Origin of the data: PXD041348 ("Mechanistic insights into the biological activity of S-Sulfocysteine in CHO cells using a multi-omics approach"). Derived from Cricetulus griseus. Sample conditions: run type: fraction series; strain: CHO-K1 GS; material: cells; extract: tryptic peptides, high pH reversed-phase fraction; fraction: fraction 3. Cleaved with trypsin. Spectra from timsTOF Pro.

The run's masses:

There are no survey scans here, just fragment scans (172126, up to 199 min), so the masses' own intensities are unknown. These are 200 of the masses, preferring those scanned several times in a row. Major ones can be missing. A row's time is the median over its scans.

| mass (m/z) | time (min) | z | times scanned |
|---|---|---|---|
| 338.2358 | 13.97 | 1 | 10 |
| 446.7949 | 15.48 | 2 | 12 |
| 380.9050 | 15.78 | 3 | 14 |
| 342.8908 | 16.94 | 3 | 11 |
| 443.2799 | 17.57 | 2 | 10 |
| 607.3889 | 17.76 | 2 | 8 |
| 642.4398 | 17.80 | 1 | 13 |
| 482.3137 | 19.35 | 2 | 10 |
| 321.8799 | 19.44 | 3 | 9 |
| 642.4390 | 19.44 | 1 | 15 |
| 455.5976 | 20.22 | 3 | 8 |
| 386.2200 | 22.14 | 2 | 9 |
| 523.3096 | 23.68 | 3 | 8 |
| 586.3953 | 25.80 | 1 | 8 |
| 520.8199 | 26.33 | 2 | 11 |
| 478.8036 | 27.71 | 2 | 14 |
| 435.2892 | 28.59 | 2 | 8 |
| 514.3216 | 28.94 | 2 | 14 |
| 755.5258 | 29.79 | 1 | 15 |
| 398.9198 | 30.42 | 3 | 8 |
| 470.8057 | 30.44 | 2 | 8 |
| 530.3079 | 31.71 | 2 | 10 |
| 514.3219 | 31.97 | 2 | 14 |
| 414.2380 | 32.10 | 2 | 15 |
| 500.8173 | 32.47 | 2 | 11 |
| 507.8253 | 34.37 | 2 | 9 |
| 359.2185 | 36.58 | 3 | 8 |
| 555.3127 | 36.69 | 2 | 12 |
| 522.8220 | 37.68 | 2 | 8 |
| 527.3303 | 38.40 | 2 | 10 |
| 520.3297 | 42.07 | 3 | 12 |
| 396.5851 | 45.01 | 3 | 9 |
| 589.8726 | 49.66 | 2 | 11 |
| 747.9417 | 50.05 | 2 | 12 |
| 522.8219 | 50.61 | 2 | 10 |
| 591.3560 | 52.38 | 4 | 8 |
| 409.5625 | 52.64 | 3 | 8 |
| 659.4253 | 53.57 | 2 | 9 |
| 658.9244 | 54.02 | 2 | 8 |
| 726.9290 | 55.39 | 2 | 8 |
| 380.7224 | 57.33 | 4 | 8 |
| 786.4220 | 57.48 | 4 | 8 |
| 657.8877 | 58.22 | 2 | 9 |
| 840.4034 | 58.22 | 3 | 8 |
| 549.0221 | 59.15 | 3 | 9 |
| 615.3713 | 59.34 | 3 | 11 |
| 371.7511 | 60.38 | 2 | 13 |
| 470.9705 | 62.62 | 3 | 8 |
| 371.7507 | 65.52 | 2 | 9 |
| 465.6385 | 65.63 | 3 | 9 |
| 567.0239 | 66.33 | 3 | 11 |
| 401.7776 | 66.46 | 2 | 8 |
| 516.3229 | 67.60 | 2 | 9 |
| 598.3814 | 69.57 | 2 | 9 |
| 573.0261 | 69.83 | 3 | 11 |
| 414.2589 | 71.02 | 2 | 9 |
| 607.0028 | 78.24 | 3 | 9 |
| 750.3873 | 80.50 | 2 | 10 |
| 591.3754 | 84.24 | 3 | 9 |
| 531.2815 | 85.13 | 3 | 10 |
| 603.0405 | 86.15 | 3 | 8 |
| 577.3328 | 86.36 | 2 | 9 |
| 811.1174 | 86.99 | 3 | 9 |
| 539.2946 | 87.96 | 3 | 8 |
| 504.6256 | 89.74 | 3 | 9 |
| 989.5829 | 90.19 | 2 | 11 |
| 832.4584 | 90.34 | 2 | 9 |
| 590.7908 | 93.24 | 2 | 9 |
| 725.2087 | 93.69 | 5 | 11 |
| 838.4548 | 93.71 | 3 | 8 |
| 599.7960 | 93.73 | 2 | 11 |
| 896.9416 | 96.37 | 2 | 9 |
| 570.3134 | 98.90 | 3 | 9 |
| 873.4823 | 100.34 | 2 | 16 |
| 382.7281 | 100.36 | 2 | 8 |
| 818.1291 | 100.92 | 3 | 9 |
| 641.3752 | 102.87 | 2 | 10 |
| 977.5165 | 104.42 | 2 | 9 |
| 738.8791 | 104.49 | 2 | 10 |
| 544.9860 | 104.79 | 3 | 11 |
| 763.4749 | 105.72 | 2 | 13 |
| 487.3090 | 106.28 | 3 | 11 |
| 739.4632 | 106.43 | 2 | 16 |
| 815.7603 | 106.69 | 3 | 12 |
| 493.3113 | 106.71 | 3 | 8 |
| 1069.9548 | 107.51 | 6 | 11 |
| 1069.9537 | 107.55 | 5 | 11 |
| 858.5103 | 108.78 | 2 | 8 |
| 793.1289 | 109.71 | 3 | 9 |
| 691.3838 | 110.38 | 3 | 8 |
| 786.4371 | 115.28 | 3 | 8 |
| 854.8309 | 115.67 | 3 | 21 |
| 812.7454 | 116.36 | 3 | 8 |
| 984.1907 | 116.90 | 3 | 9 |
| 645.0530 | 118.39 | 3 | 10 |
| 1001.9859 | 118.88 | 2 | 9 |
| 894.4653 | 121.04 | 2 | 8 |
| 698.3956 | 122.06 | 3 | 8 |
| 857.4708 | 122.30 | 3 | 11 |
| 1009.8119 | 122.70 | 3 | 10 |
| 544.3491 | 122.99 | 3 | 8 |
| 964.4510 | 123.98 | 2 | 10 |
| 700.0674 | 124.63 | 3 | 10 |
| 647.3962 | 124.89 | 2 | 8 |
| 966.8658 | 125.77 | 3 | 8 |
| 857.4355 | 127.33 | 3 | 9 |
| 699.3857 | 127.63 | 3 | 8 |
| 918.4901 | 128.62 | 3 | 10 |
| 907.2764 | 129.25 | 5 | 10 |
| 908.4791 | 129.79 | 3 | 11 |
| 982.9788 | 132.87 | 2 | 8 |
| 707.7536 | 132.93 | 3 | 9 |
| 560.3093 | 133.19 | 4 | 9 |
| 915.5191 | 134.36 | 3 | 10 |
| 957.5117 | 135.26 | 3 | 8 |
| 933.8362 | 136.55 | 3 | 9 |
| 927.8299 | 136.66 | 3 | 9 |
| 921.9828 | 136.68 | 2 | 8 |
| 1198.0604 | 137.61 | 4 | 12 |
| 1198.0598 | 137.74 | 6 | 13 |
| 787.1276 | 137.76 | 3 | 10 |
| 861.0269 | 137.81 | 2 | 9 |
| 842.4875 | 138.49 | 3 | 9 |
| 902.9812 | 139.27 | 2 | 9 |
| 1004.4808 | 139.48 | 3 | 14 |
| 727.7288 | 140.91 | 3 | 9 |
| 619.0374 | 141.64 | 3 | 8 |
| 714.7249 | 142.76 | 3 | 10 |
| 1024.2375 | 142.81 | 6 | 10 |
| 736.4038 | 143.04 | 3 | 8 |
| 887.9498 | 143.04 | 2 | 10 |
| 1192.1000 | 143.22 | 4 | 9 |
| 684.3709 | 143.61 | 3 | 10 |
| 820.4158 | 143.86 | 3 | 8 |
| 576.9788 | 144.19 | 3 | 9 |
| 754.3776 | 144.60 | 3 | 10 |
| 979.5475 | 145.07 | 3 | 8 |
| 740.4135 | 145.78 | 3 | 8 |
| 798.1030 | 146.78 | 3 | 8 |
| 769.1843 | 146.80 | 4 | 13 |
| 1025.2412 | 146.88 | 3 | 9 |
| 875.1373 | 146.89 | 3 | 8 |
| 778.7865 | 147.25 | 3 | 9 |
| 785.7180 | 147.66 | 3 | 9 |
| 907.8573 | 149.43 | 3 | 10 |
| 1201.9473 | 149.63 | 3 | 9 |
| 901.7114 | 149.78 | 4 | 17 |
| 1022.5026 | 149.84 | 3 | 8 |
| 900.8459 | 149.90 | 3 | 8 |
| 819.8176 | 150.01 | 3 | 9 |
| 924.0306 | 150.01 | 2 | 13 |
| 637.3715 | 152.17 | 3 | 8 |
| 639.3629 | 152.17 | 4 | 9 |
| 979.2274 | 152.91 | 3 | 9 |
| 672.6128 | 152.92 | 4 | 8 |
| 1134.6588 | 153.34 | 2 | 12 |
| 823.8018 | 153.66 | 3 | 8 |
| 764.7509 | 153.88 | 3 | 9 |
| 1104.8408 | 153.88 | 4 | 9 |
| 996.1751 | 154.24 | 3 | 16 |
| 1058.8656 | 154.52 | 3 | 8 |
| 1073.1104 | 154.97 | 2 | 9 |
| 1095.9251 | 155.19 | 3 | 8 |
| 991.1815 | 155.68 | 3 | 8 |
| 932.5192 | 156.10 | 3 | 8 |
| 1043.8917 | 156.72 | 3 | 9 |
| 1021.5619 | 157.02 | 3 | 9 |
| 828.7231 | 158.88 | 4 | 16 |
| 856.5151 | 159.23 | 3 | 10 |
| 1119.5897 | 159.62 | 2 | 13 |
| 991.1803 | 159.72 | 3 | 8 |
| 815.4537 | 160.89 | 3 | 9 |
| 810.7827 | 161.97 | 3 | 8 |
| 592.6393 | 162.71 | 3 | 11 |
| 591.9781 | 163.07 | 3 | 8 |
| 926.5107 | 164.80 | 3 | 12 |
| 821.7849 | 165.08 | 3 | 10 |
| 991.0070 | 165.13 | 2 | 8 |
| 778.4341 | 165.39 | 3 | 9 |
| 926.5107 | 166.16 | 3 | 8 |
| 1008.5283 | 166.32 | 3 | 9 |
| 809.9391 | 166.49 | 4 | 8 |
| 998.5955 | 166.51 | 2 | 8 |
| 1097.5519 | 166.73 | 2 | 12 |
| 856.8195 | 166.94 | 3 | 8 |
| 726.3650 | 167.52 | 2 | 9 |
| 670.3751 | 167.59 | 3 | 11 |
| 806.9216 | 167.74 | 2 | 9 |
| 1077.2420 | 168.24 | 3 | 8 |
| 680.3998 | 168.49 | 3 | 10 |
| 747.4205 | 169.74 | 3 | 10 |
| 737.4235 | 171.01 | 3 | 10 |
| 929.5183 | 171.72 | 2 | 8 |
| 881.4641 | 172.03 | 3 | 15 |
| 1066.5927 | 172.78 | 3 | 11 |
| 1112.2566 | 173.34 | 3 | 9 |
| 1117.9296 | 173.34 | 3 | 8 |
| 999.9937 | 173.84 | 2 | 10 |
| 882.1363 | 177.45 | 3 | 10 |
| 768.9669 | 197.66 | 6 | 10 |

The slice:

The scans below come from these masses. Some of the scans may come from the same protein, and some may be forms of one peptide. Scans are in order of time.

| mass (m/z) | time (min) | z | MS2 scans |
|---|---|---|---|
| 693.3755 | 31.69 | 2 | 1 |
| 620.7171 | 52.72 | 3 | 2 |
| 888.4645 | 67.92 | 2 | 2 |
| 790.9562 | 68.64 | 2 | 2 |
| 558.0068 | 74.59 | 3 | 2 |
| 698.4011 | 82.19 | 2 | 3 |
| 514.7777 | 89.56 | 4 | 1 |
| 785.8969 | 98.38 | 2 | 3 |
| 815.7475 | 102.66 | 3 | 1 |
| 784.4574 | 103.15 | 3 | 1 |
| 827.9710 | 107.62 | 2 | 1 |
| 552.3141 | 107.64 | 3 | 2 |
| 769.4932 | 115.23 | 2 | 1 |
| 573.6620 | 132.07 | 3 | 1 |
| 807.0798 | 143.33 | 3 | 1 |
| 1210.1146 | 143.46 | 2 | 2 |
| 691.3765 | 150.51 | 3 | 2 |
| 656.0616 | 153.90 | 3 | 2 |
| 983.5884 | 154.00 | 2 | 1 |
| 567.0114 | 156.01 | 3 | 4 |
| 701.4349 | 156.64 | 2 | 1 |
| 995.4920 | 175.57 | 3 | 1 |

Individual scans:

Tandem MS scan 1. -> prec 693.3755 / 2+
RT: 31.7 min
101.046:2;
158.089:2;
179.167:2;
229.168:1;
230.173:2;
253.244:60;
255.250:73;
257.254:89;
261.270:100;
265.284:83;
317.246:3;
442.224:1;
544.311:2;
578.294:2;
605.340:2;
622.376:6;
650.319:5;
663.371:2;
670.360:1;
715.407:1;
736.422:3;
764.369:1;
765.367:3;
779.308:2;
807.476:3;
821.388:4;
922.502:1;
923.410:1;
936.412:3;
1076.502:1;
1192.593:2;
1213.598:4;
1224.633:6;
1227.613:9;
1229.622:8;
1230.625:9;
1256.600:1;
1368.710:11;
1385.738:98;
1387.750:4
Peak assignments: 622.376 (y3 +GNK(tmtpro)) | 736.422 (y4 +N) | 807.476 (y5 +A) | 650.319 (b3 +(tmtpro)-C(cam)NA) | 764.369 (b4 +N) | 821.388 (b5 +G) | 1385.738 (precursor)
Proposed peptide: (tmtpro)-C(cam)NANGNK(tmtpro) 0.90
Protein: Intraflagellar transport protein 140 homolog (Ift140, G3HBX9)

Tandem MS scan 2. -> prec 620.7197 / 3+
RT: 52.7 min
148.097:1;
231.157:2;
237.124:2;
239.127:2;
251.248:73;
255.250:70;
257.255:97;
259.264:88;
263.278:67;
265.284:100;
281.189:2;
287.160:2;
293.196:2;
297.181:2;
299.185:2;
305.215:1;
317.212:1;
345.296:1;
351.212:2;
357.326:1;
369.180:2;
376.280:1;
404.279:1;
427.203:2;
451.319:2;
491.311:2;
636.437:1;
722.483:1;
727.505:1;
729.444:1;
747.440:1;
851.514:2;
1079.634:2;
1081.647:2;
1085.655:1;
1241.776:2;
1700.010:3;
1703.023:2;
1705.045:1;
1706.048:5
Peak assignments: 451.319 (y1 +K(tmtpro)) | 1241.776 (y5) | 404.279 (b1 +(tmtpro)-V) | 491.311 (b2 +S) | 747.440 (b4 +QQ) | 305.215 (cleaved tag)
Proposed peptide: (tmtpro)-VSQQTEK(tmtpro)K(tmtpro) 0.90
Protein: Programmed cell death protein 5 (Pdcd5, A0A8C2M9Q6)

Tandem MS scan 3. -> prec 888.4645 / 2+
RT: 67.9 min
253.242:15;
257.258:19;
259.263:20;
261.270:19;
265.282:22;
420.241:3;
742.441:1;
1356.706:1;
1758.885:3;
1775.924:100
Peak assignments: 742.441 (y3 +YQK(tmtpro)) | 1356.706 (y9) | 420.241 (b1 +(tmtpro)-D) | 1775.924 (precursor)
Proposed peptide: (tmtpro)-DPSNGQMYQK(tmtpro) 0.60; alternatively other 0.40
Protein: Ubiquitin conjugation factor E4 (Ube4a, G3I5R8), if the peptide is right

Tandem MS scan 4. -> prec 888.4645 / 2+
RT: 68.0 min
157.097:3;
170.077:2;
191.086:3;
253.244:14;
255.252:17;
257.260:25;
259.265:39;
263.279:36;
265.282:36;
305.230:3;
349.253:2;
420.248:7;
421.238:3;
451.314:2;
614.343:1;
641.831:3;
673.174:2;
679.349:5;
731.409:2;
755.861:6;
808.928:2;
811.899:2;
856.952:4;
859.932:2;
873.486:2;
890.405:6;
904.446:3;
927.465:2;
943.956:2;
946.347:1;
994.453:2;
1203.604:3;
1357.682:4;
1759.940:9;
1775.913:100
Peak assignments: 451.314 (y1 +K(tmtpro)) | 873.486 (y4 +MYQ) | 420.248 (b1 +(tmtpro)-D) | 1775.913 (precursor)
Proposed peptide: (tmtpro)-DPSNGQMYQK(tmtpro) 0.90
Protein: Ubiquitin conjugation factor E4 (Ube4a, G3I5R8)

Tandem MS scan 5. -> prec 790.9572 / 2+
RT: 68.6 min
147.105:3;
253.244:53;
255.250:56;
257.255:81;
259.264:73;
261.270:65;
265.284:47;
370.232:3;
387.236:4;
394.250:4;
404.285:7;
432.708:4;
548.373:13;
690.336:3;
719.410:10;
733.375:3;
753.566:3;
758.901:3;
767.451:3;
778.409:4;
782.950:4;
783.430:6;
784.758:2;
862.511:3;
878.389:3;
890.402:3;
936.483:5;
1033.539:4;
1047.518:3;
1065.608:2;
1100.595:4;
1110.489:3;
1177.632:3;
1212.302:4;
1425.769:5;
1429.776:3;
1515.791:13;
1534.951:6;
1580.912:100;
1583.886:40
Peak assignments: 548.373 (y2 +PK(tmtpro)) | 936.483 (y6) | 1177.632 (y8 +IQ) | 404.285 (b1 +(tmtpro)-V) | 1033.539 (b7) | 1047.518 (y7-NH3) | 1580.912 (precursor)
Proposed peptide: (tmtpro)-VIQGC(cam)GNPK(tmtpro) 0.90
Protein: Glypican-1 (I79_005296, G3H4T5)

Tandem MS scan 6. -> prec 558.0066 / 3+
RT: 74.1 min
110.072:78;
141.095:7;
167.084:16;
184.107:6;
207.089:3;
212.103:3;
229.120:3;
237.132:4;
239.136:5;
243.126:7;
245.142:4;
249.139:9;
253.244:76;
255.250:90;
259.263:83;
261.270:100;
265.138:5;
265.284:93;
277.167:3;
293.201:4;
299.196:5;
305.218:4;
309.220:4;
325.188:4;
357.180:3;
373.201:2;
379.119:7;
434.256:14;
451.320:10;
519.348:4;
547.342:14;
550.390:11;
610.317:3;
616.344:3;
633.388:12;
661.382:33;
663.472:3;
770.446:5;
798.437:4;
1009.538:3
Peak assignments: 451.320 (y1 +K(tmtpro)) | 550.390 (y2 +V) | 663.472 (y3 +I) | 434.256 (b1 +(tmtpro)-E) | 547.342 (b2 +L) | 661.382 (b3 +N) | 798.437 (b4 +H) | 1009.538 (b6 +PN) | 519.348 (a2) | 633.388 (a3) | 770.446 (a4) | 325.188 (int. PNI) | 110.072 (immonium H)
Proposed peptide: (tmtpro)-ELNHPNIVK(tmtpro) 0.99
Protein: Cyclin-dependent kinase 2 (CDK2, O55076)

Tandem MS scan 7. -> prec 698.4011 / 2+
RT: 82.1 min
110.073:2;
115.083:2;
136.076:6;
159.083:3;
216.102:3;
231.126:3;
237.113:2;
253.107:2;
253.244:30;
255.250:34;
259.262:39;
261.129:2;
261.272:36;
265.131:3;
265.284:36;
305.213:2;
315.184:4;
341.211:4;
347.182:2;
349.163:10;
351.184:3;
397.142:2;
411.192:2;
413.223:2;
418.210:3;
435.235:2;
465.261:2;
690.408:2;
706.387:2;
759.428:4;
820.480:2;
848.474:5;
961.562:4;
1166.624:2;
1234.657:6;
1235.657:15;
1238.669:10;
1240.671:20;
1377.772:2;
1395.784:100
Peak assignments: 435.235 (y3 +PYR) | 706.387 (y6 +SAL) | 690.408 (b4) | 848.474 (b6 +SA) | 961.562 (b7 +L) | 418.210 (y3-NH3) | 759.428 (b5-H2O) | 820.480 (a6) | 1395.784 (precursor) | 136.076 (immonium Y) | 305.213 (cleaved tag)
Proposed peptide: (tmtpro)-GLSQSALPYR 0.90
Protein: Small ribosomal subunit protein uS15 (RPS13, Q9WVH0)

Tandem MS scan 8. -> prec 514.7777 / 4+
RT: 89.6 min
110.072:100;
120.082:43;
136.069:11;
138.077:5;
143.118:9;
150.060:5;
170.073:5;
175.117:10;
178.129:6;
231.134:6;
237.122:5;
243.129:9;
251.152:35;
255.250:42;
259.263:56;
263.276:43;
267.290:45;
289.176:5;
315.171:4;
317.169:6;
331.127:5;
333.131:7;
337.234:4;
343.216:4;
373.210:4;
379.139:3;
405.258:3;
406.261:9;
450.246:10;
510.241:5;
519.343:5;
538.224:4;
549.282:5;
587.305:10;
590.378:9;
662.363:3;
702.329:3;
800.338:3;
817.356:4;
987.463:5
Peak assignments: 175.117 (y1 +R) | 450.246 (y3 +FQ) | 587.305 (y4 +H) | 702.329 (y5 +D) | 817.356 (y6 +D) | 987.463 (y8 +GI) | 406.261 (b1 +(tmtpro)-T) | 519.343 (b2 +L) | 590.378 (b3 +A) | 800.338 (y6-NH3) | 110.072 (immonium H) | 120.082 (immonium F)
Proposed peptide: (tmtpro)-TLATQLHGIDDHFQR 0.99
Protein: Glypican-1 (I79_005296, G3H4T5)

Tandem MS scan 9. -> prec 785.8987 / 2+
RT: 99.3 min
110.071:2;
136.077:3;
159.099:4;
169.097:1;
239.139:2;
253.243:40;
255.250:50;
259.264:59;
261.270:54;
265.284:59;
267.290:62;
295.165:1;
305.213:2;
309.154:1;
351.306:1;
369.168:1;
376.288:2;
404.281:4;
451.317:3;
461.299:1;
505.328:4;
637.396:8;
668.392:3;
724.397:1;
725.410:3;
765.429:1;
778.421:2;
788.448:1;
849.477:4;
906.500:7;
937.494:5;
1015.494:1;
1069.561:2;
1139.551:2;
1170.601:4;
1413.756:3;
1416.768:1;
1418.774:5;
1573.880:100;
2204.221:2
Peak assignments: nothing assigned
Proposed peptide: none found

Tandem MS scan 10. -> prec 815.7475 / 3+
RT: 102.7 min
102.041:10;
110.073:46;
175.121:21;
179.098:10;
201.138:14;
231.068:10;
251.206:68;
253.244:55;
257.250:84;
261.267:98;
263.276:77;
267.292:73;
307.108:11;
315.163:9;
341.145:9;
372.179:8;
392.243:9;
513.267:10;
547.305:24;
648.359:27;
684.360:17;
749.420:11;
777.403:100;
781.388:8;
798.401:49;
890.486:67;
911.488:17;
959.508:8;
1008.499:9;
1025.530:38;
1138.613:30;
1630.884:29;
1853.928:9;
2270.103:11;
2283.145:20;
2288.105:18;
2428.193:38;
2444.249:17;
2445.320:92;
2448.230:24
Peak assignments: 175.121 (y1 +R) | 547.305 (y4 +MIQ) | 684.360 (y5 +H) | 798.401 (y6 +N) | 911.488 (y7 +I) | 1025.530 (y8 +N) | 513.267 (y8²⁺) | 1138.613 (y9 +L) | 392.243 (b1 +(tmtpro)-S) | 648.359 (b3 +QQ) | 777.403 (b4 +E) | 890.486 (b5 +I) | 1008.499 (y8-NH3) | 110.073 (immonium H)
Proposed peptide: (tmtpro)-SQQEIC(cam)EQLNINHMIQR 0.99
Protein: Ubiquitin conjugation factor E4 (Ube4a, G3I5R8)

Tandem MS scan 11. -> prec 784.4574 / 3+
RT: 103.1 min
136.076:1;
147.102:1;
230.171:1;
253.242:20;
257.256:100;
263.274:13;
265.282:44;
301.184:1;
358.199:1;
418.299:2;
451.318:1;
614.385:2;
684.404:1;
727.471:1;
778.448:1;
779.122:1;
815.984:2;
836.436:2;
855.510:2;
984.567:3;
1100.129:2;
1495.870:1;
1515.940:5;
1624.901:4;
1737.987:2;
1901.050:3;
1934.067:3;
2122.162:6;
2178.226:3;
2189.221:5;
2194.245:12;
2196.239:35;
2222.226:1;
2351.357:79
Peak assignments: 451.318 (y1 +K(tmtpro)) | 614.385 (y2 +Y) | 727.471 (y3 +I) | 984.567 (y5 +EQ) | 1515.940 (y7 +VK(tmtpro)) | 815.984 (y8²⁺ +D) | 1934.067 (y11 +TSD) | 418.299 (b1 +(tmtpro)-L) | 836.436 (b5) | 684.404 (b7²⁺ +VK(tmtpro)) | 1624.901 (b9 +EQ) | 1737.987 (b10 +I) | 1901.050 (b11 +Y) | 778.448 (precursor-H2O³⁺) | 2351.357 (precursor) | 136.076 (immonium Y)
Proposed peptide: (tmtpro)-LTSDDVK(tmtpro)EQIYK(tmtpro) 0.90
Protein: a variant or close relative of Small ribosomal subunit protein uS15 (RPS13, Q9WVH0)

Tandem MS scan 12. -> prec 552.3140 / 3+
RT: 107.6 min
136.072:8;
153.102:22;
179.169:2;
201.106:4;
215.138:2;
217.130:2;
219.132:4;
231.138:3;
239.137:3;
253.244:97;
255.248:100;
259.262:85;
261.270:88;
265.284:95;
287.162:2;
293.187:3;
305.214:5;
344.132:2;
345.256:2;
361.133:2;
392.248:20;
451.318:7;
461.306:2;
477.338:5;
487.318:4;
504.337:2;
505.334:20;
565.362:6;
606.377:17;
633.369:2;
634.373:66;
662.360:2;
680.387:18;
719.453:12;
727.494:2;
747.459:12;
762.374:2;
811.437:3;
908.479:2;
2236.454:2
Peak assignments: 451.318 (y1 +K(tmtpro)) | 565.362 (y2 +N) | 680.387 (y3 +D) | 811.437 (y4 +M) | 908.479 (y5 +P) | 392.248 (b1 +(tmtpro)-S) | 505.334 (b2 +I) | 634.373 (b3 +E) | 747.459 (b4 +L) | 487.318 (b2-H2O) | 477.338 (a2) | 606.377 (a3) | 305.214 (cleaved tag)
Proposed peptide: (tmtpro)-SIELPMDNK(tmtpro) 0.99
Protein: Heterogeneous nuclear ribonucleoprotein D0 (Hnrnpd, A0A8C2M4Z4)

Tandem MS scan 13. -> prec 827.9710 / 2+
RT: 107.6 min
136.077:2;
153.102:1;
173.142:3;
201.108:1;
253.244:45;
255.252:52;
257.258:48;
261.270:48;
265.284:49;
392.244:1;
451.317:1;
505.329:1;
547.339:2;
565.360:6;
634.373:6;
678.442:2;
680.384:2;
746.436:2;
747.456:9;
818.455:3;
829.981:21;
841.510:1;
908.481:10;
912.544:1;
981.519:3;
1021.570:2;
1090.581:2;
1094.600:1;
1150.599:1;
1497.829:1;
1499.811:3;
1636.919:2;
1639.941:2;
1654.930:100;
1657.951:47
The same neutral mass as scan 12, in a different charge state and at about the same time. The peaks in common include scan 12's b1, b2, b3, b4, y1, y2, y3 and y5.
Peak assignments: 451.317 (y1 +K(tmtpro)) | 565.360 (y2 +N) | 680.384 (y3 +D) | 908.481 (y5 +PM) | 1021.570 (y6 +L) | 1150.599 (y7 +E) | 392.244 (b1 +(tmtpro)-S) | 505.329 (b2 +I) | 634.373 (b3 +E) | 747.456 (b4 +L) | 1090.581 (b7 +PMD) | 1654.930 (precursor)
Proposed peptide: (tmtpro)-SIELPMDNK(tmtpro) 0.90
Protein: Heterogeneous nuclear ribonucleoprotein D0 (Hnrnpd, A0A8C2M4Z4)

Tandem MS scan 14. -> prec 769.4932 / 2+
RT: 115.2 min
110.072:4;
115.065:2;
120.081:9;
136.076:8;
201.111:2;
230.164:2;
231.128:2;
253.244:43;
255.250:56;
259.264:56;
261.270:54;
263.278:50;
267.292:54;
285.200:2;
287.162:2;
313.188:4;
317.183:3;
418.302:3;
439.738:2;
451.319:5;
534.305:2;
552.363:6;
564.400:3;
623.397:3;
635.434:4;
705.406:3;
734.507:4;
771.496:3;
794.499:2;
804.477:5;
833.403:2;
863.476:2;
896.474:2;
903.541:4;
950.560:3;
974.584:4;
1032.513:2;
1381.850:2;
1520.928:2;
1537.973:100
Peak assignments: 451.319 (y1 +K(tmtpro)) | 564.400 (y2 +L) | 635.434 (y3 +A) | 734.507 (y4 +V) | 418.302 (b1 +(tmtpro)-L) | 705.406 (b4 +TGE) | 804.477 (b5 +V) | 903.541 (b6 +V) | 974.584 (b7 +A) | 1537.973 (precursor)
Proposed peptide: (tmtpro)-LTGEVVALK(tmtpro) 0.90
Protein: Cyclin-dependent kinase 2 (CDK2, O55076)

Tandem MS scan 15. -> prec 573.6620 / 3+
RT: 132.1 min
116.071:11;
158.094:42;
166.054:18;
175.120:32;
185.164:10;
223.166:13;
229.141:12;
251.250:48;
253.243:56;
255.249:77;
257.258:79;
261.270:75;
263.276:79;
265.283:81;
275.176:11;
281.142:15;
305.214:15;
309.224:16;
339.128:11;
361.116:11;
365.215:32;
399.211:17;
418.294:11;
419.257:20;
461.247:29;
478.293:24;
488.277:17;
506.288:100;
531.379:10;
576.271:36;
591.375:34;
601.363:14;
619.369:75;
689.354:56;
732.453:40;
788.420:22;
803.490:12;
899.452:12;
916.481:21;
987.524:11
Peak assignments: 175.120 (y1 +R) | 461.247 (y4 +QSA) | 576.271 (y5 +D) | 689.354 (y6 +L) | 788.420 (y7 +V) | 916.481 (y8 +Q) | 987.524 (y9 +A) | 419.257 (b1 +(tmtpro)-N) | 506.288 (b2 +S) | 619.369 (b3 +I) | 732.453 (b4 +L) | 803.490 (b5 +A) | 158.094 (y1-NH3) | 899.452 (y8-NH3) | 488.277 (b2-H2O) | 601.363 (b3-H2O) | 478.293 (a2) | 591.375 (a3) | 305.214 (cleaved tag)
Proposed peptide: (tmtpro)-NSILAQVLDQSAR 0.99
Protein: Programmed cell death protein 5 (Pdcd5, A0A8C2M9Q6)

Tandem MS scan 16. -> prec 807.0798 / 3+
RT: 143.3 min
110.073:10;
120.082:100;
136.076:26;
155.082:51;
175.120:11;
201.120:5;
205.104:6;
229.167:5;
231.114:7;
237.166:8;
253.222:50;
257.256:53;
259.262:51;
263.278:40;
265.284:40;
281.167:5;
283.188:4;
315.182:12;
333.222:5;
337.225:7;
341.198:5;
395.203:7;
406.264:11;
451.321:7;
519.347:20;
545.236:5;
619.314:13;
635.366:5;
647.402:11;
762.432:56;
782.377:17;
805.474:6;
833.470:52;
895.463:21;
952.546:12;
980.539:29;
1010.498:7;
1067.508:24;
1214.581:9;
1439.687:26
Peak assignments: 175.120 (y1 +R) | 619.314 (y5) | 782.377 (y6 +Y) | 895.463 (y7 +L) | 1010.498 (y8 +D) | 1067.508 (y9 +G) | 1214.581 (y10 +F) | 1439.687 (y13 +PGA) | 406.264 (b1 +(tmtpro)-T) | 519.347 (b2 +L) | 647.402 (b3 +Q) | 762.432 (b4 +D) | 833.470 (b5 +A) | 980.539 (b6 +F) | 805.474 (a5) | 952.546 (a6) | 155.082 (int. PG) | 545.236 (int. PGAFGD) | 120.082 (immonium F) | 136.076 (immonium Y)
Proposed peptide: (tmtpro)-TLQDAFPGAFGDLYTQNTR 0.99
Protein: Glypican-1 (I79_005296, G3H4T5)

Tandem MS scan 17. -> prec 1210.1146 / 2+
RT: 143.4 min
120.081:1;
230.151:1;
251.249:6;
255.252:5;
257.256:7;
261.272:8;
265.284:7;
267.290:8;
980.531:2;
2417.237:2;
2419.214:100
Peak assignments: 980.531 (b6) | 2419.214 (precursor) | 120.081 (immonium F)
Proposed peptide: (tmtpro)-TLQDAFPGAFGDLYTQNTR 0.60; alternatively other 0.40
Protein: Glypican-1 (I79_005296, G3H4T5), if the peptide is right

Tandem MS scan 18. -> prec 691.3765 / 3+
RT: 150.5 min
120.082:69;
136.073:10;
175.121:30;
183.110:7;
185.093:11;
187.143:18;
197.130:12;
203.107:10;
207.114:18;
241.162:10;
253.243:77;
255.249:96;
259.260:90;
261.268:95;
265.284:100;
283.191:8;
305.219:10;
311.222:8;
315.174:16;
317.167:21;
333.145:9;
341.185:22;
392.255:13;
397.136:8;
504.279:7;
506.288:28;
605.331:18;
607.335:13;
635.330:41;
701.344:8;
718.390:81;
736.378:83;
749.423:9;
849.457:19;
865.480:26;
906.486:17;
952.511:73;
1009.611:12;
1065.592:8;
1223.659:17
Peak assignments: 175.121 (y1 +R) | 504.279 (y4 +SEI) | 605.331 (y5 +T) | 865.480 (y7 +FL) | 952.511 (y8 +S) | 1065.592 (y9 +L) | 1223.659 (y11 +GT) | 506.288 (b2 +(tmtpro)-SN) | 635.330 (b3 +E) | 736.378 (b4 +T) | 849.457 (b5 +I) | 906.486 (b6 +G) | 607.335 (a3) | 120.082 (immonium F)
Proposed peptide: (tmtpro)-SNETIGTLSFLTSEIR 0.99
Protein: Ubiquitin conjugation factor E4 (Ube4a, G3I5R8)

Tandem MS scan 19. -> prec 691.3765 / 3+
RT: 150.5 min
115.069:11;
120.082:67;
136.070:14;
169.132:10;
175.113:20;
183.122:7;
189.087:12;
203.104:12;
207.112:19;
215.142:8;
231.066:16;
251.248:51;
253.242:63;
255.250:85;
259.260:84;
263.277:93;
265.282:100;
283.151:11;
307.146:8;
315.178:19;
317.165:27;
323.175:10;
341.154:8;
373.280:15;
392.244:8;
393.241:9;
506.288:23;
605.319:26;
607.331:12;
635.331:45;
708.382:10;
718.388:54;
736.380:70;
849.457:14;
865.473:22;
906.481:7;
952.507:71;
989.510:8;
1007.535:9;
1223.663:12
The same precursor as scan 18 and at about the same time. Shared peaks include scan 18's b3, b4, b5, b6, y5, y7, y8 and y11.
Peak assignments: 605.319 (y5) | 865.473 (y7 +FL) | 952.507 (y8 +S) | 1223.663 (y11 +GTL) | 392.244 (b1 +(tmtpro)-S) | 506.288 (b2 +N) | 635.331 (b3 +E) | 736.380 (b4 +T) | 849.457 (b5 +I) | 906.481 (b6 +G) | 1007.535 (b7 +T) | 989.510 (b7-H2O) | 607.331 (a3) | 708.382 (a4) | 120.082 (immonium F)
Proposed peptide: (tmtpro)-SNETIGTLSFLTSEIR 0.99
Protein: Ubiquitin conjugation factor E4 (Ube4a, G3I5R8)

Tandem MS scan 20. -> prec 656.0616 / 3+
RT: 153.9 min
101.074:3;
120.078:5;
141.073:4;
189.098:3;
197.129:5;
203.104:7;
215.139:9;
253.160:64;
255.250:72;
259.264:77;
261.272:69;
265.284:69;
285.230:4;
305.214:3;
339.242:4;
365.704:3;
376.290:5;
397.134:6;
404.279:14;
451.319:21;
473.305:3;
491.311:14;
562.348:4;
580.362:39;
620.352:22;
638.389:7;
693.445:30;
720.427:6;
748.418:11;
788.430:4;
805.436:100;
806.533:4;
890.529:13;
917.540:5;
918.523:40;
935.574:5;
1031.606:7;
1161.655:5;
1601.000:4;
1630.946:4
Peak assignments: 451.319 (y1 +K(tmtpro)) | 580.362 (y2 +E) | 693.445 (y3 +L) | 806.533 (y4 +I) | 935.574 (y5 +E) | 404.279 (b1 +(tmtpro)-V) | 491.311 (b2 +S) | 620.352 (b3 +E) | 748.418 (b4 +Q) | 805.436 (b5 +G) | 918.523 (b6 +L) | 1031.606 (b7 +I) | 562.348 (y2-H2O) | 473.305 (b2-H2O) | 376.290 (a1) | 890.529 (a6) | 305.214 (cleaved tag)
Proposed peptide: (tmtpro)-VSEQGLIEILEK(tmtpro) 0.99
Protein: Programmed cell death protein 5 (Pdcd5, A0A8C2M9Q6)

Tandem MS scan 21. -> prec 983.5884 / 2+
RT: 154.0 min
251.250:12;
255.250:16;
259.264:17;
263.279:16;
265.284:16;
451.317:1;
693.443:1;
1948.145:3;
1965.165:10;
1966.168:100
Peak assignments: 451.317 (y1 +K(tmtpro)) | 693.443 (y3 +LE) | 1966.168 (precursor)
Proposed peptide: (tmtpro)-VSEQGLIEILEK(tmtpro) 0.60; alternatively other 0.40
Protein: Programmed cell death protein 5 (Pdcd5, A0A8C2M9Q6), if the peptide is right

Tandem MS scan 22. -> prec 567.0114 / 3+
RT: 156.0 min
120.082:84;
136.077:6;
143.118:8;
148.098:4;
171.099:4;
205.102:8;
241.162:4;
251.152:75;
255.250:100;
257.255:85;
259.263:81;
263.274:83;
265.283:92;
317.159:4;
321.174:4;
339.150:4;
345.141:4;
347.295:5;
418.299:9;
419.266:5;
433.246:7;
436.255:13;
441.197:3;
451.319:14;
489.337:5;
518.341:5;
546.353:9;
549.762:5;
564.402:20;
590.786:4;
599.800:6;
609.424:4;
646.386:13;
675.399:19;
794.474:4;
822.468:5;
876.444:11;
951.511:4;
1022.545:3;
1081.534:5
Peak assignments: 451.319 (y1 +K(tmtpro)) | 564.402 (y2 +L) | 418.299 (b1 +(tmtpro)-I) | 546.353 (b2 +Q) | 675.399 (b3 +E) | 822.468 (b4 +F) | 951.511 (b5 +E) | 1022.545 (b6 +A) | 794.474 (a4) | 120.082 (immonium F)
Proposed peptide: (tmtpro)-IQEFEALLK(tmtpro) 0.99
Protein: Pericentrin isoform X12 (Pcnt, A0A9J7HAA8)

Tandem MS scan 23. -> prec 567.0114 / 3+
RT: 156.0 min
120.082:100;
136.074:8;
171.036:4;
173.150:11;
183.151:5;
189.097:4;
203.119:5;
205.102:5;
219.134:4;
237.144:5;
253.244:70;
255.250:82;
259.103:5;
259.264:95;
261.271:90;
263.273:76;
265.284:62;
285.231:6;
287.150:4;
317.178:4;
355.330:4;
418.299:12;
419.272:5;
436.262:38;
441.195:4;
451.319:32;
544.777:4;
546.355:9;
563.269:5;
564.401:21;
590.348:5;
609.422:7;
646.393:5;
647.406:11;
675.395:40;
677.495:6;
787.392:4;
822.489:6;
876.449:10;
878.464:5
Same precursor as scan 22 and at about the same time. The peaks in common include scan 22's b1, b2, b3, y1 and y2.
Peak assignments: 451.319 (y1 +K(tmtpro)) | 564.401 (y2 +L) | 677.495 (y3 +L) | 418.299 (b1 +(tmtpro)-I) | 546.355 (b2 +Q) | 675.395 (b3 +E) | 647.406 (a3) | 120.082 (immonium F)
Proposed peptide: (tmtpro)-IQEFEALLK(tmtpro) 0.98
Protein: Pericentrin isoform X12 (Pcnt, A0A9J7HAA8)

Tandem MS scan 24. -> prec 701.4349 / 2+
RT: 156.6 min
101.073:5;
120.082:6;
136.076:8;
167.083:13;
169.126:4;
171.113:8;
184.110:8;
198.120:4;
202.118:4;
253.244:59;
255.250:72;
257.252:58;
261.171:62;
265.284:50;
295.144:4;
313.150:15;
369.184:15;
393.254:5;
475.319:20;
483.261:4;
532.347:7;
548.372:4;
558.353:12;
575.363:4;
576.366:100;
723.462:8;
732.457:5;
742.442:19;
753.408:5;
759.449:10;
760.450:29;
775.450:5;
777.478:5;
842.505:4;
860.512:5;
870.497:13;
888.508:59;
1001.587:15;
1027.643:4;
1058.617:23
Peak assignments: 475.319 (b2 +(tmtpro)-GL) | 576.366 (b3 +T) | 760.450 (b5 +PS) | 888.508 (b6 +Q) | 1001.587 (b7 +I) | 1058.617 (b8 +G) | 558.353 (b3-H2O) | 742.442 (b5-H2O) | 870.497 (b6-H2O) | 548.372 (a3) | 732.457 (a5) | 860.512 (a6) | 313.150 (int. PSQ)
Proposed peptide: (tmtpro)-GLTPSQIGVIL 0.99
Protein: Small ribosomal subunit protein uS15 (RPS13, Q9WVH0)

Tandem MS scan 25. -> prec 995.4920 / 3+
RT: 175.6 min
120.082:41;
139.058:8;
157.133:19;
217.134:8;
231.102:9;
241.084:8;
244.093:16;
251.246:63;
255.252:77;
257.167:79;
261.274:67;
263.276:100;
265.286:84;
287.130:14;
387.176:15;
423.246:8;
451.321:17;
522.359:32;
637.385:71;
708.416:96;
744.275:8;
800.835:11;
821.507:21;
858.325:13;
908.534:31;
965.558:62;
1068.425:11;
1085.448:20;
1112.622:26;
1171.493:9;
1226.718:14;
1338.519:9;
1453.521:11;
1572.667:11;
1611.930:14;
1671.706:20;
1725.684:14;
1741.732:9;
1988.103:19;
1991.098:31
Peak assignments: 451.321 (y1 +K(tmtpro)) | 522.359 (y2 +A) | 637.385 (y3 +D) | 708.416 (y4 +A) | 821.507 (y5 +L) | 908.534 (y6 +S) | 965.558 (y7 +G) | 1112.622 (y8 +F) | 1611.930 (y13) | 744.275 (b6) | 858.325 (b7 +N) | 1085.448 (b9 +NI) | 241.084 (b2-H2O) | 1068.425 (b9-NH3) | 1671.706 (b15-NH3) | 1741.732 (b16-H2O) | 231.102 (a2) | 244.093 (int. DQ) | 120.082 (immonium F)
Proposed peptide: (ac)-TDQENNNNISSNPFAALFGSLADAK(tmtpro) 0.99
Protein: Ubiquitin conjugation factor E4 (Ube4a, G3I5R8)

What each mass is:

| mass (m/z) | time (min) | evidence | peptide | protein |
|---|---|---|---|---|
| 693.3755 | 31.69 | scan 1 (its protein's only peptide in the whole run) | (tmtpro)-C(cam)NANGNK(tmtpro) | Ift140 (rests on one peptide) |
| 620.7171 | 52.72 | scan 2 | (tmtpro)-VSQQTEK(tmtpro)K(tmtpro) | Pdcd5 |
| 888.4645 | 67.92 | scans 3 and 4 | (tmtpro)-DPSNGQMYQK(tmtpro) | Ube4a |
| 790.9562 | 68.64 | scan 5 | (tmtpro)-VIQGC(cam)GNPK(tmtpro) | Glypican-1 (G3H4T5) |
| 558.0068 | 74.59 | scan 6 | (tmtpro)-ELNHPNIVK(tmtpro) | CDK2 |
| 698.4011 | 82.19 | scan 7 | (tmtpro)-GLSQSALPYR | RPS13 |
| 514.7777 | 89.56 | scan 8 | (tmtpro)-TLATQLHGIDDHFQR | Glypican-1 (G3H4T5) |
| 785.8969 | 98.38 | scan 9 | unknown | - |
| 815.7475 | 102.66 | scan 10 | (tmtpro)-SQQEIC(cam)EQLNINHMIQR | Ube4a |
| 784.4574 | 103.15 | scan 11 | (tmtpro)-LTSDDVK(tmtpro)EQIYK(tmtpro) | a variant or close relative of RPS13 |
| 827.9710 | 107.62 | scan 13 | (tmtpro)-SIELPMDNK(tmtpro) | Hnrnpd |
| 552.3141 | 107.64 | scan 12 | (tmtpro)-SIELPMDNK(tmtpro) | Hnrnpd |
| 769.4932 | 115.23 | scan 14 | (tmtpro)-LTGEVVALK(tmtpro) | CDK2 |
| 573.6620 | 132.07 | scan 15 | (tmtpro)-NSILAQVLDQSAR | Pdcd5 |
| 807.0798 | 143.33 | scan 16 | (tmtpro)-TLQDAFPGAFGDLYTQNTR | Glypican-1 (G3H4T5) |
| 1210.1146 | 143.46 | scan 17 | (tmtpro)-TLQDAFPGAFGDLYTQNTR (uncertain) | Glypican-1 (G3H4T5), if the peptide is right |
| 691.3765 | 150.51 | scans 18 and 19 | (tmtpro)-SNETIGTLSFLTSEIR | Ube4a |
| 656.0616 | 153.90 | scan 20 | (tmtpro)-VSEQGLIEILEK(tmtpro) | Pdcd5 |
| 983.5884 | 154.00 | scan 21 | (tmtpro)-VSEQGLIEILEK(tmtpro) (uncertain) | Pdcd5, if the peptide is right |
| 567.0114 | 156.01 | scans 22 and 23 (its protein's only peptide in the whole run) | (tmtpro)-IQEFEALLK(tmtpro) | Pcnt (rests on one peptide) |
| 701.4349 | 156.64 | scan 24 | (tmtpro)-GLTPSQIGVIL | RPS13 |
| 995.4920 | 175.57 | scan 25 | (ac)-TDQENNNNISSNPFAALFGSLADAK(tmtpro) | Ube4a |

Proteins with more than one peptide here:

- Scans 2, 15 and 20: 3 peptides of Programmed cell death protein 5 (Pdcd5, A0A8C2M9Q6). These scans cover residues 41-53 and 87-106 of its 125 residues. Scan 21 may belong here too.
- Scans 4, 10, 18, 19 and 25: 4 peptides of Ubiquitin conjugation factor E4 (Ube4a, G3I5R8). These scans cover residues 2-26, 74-90, 318-327 and 850-865 of its 1066 residues. Scan 3 may belong here too.
- Scans 5, 8 and 16: 3 peptides of Glypican-1 (I79_005296, G3H4T5). These scans cover residues 322-336, 344-362 and 562-570 of its 781 residues. Scan 17 may belong here too.
- Scans 6 and 14: 2 peptides of Cyclin-dependent kinase 2 (CDK2, O55076). These scans cover residues 25-33 and 57-65 of its 298 residues.
- Scans 7, 11 and 24: 3 peptides of Small ribosomal subunit protein uS15 (RPS13, Q9WVH0) or of its close relatives.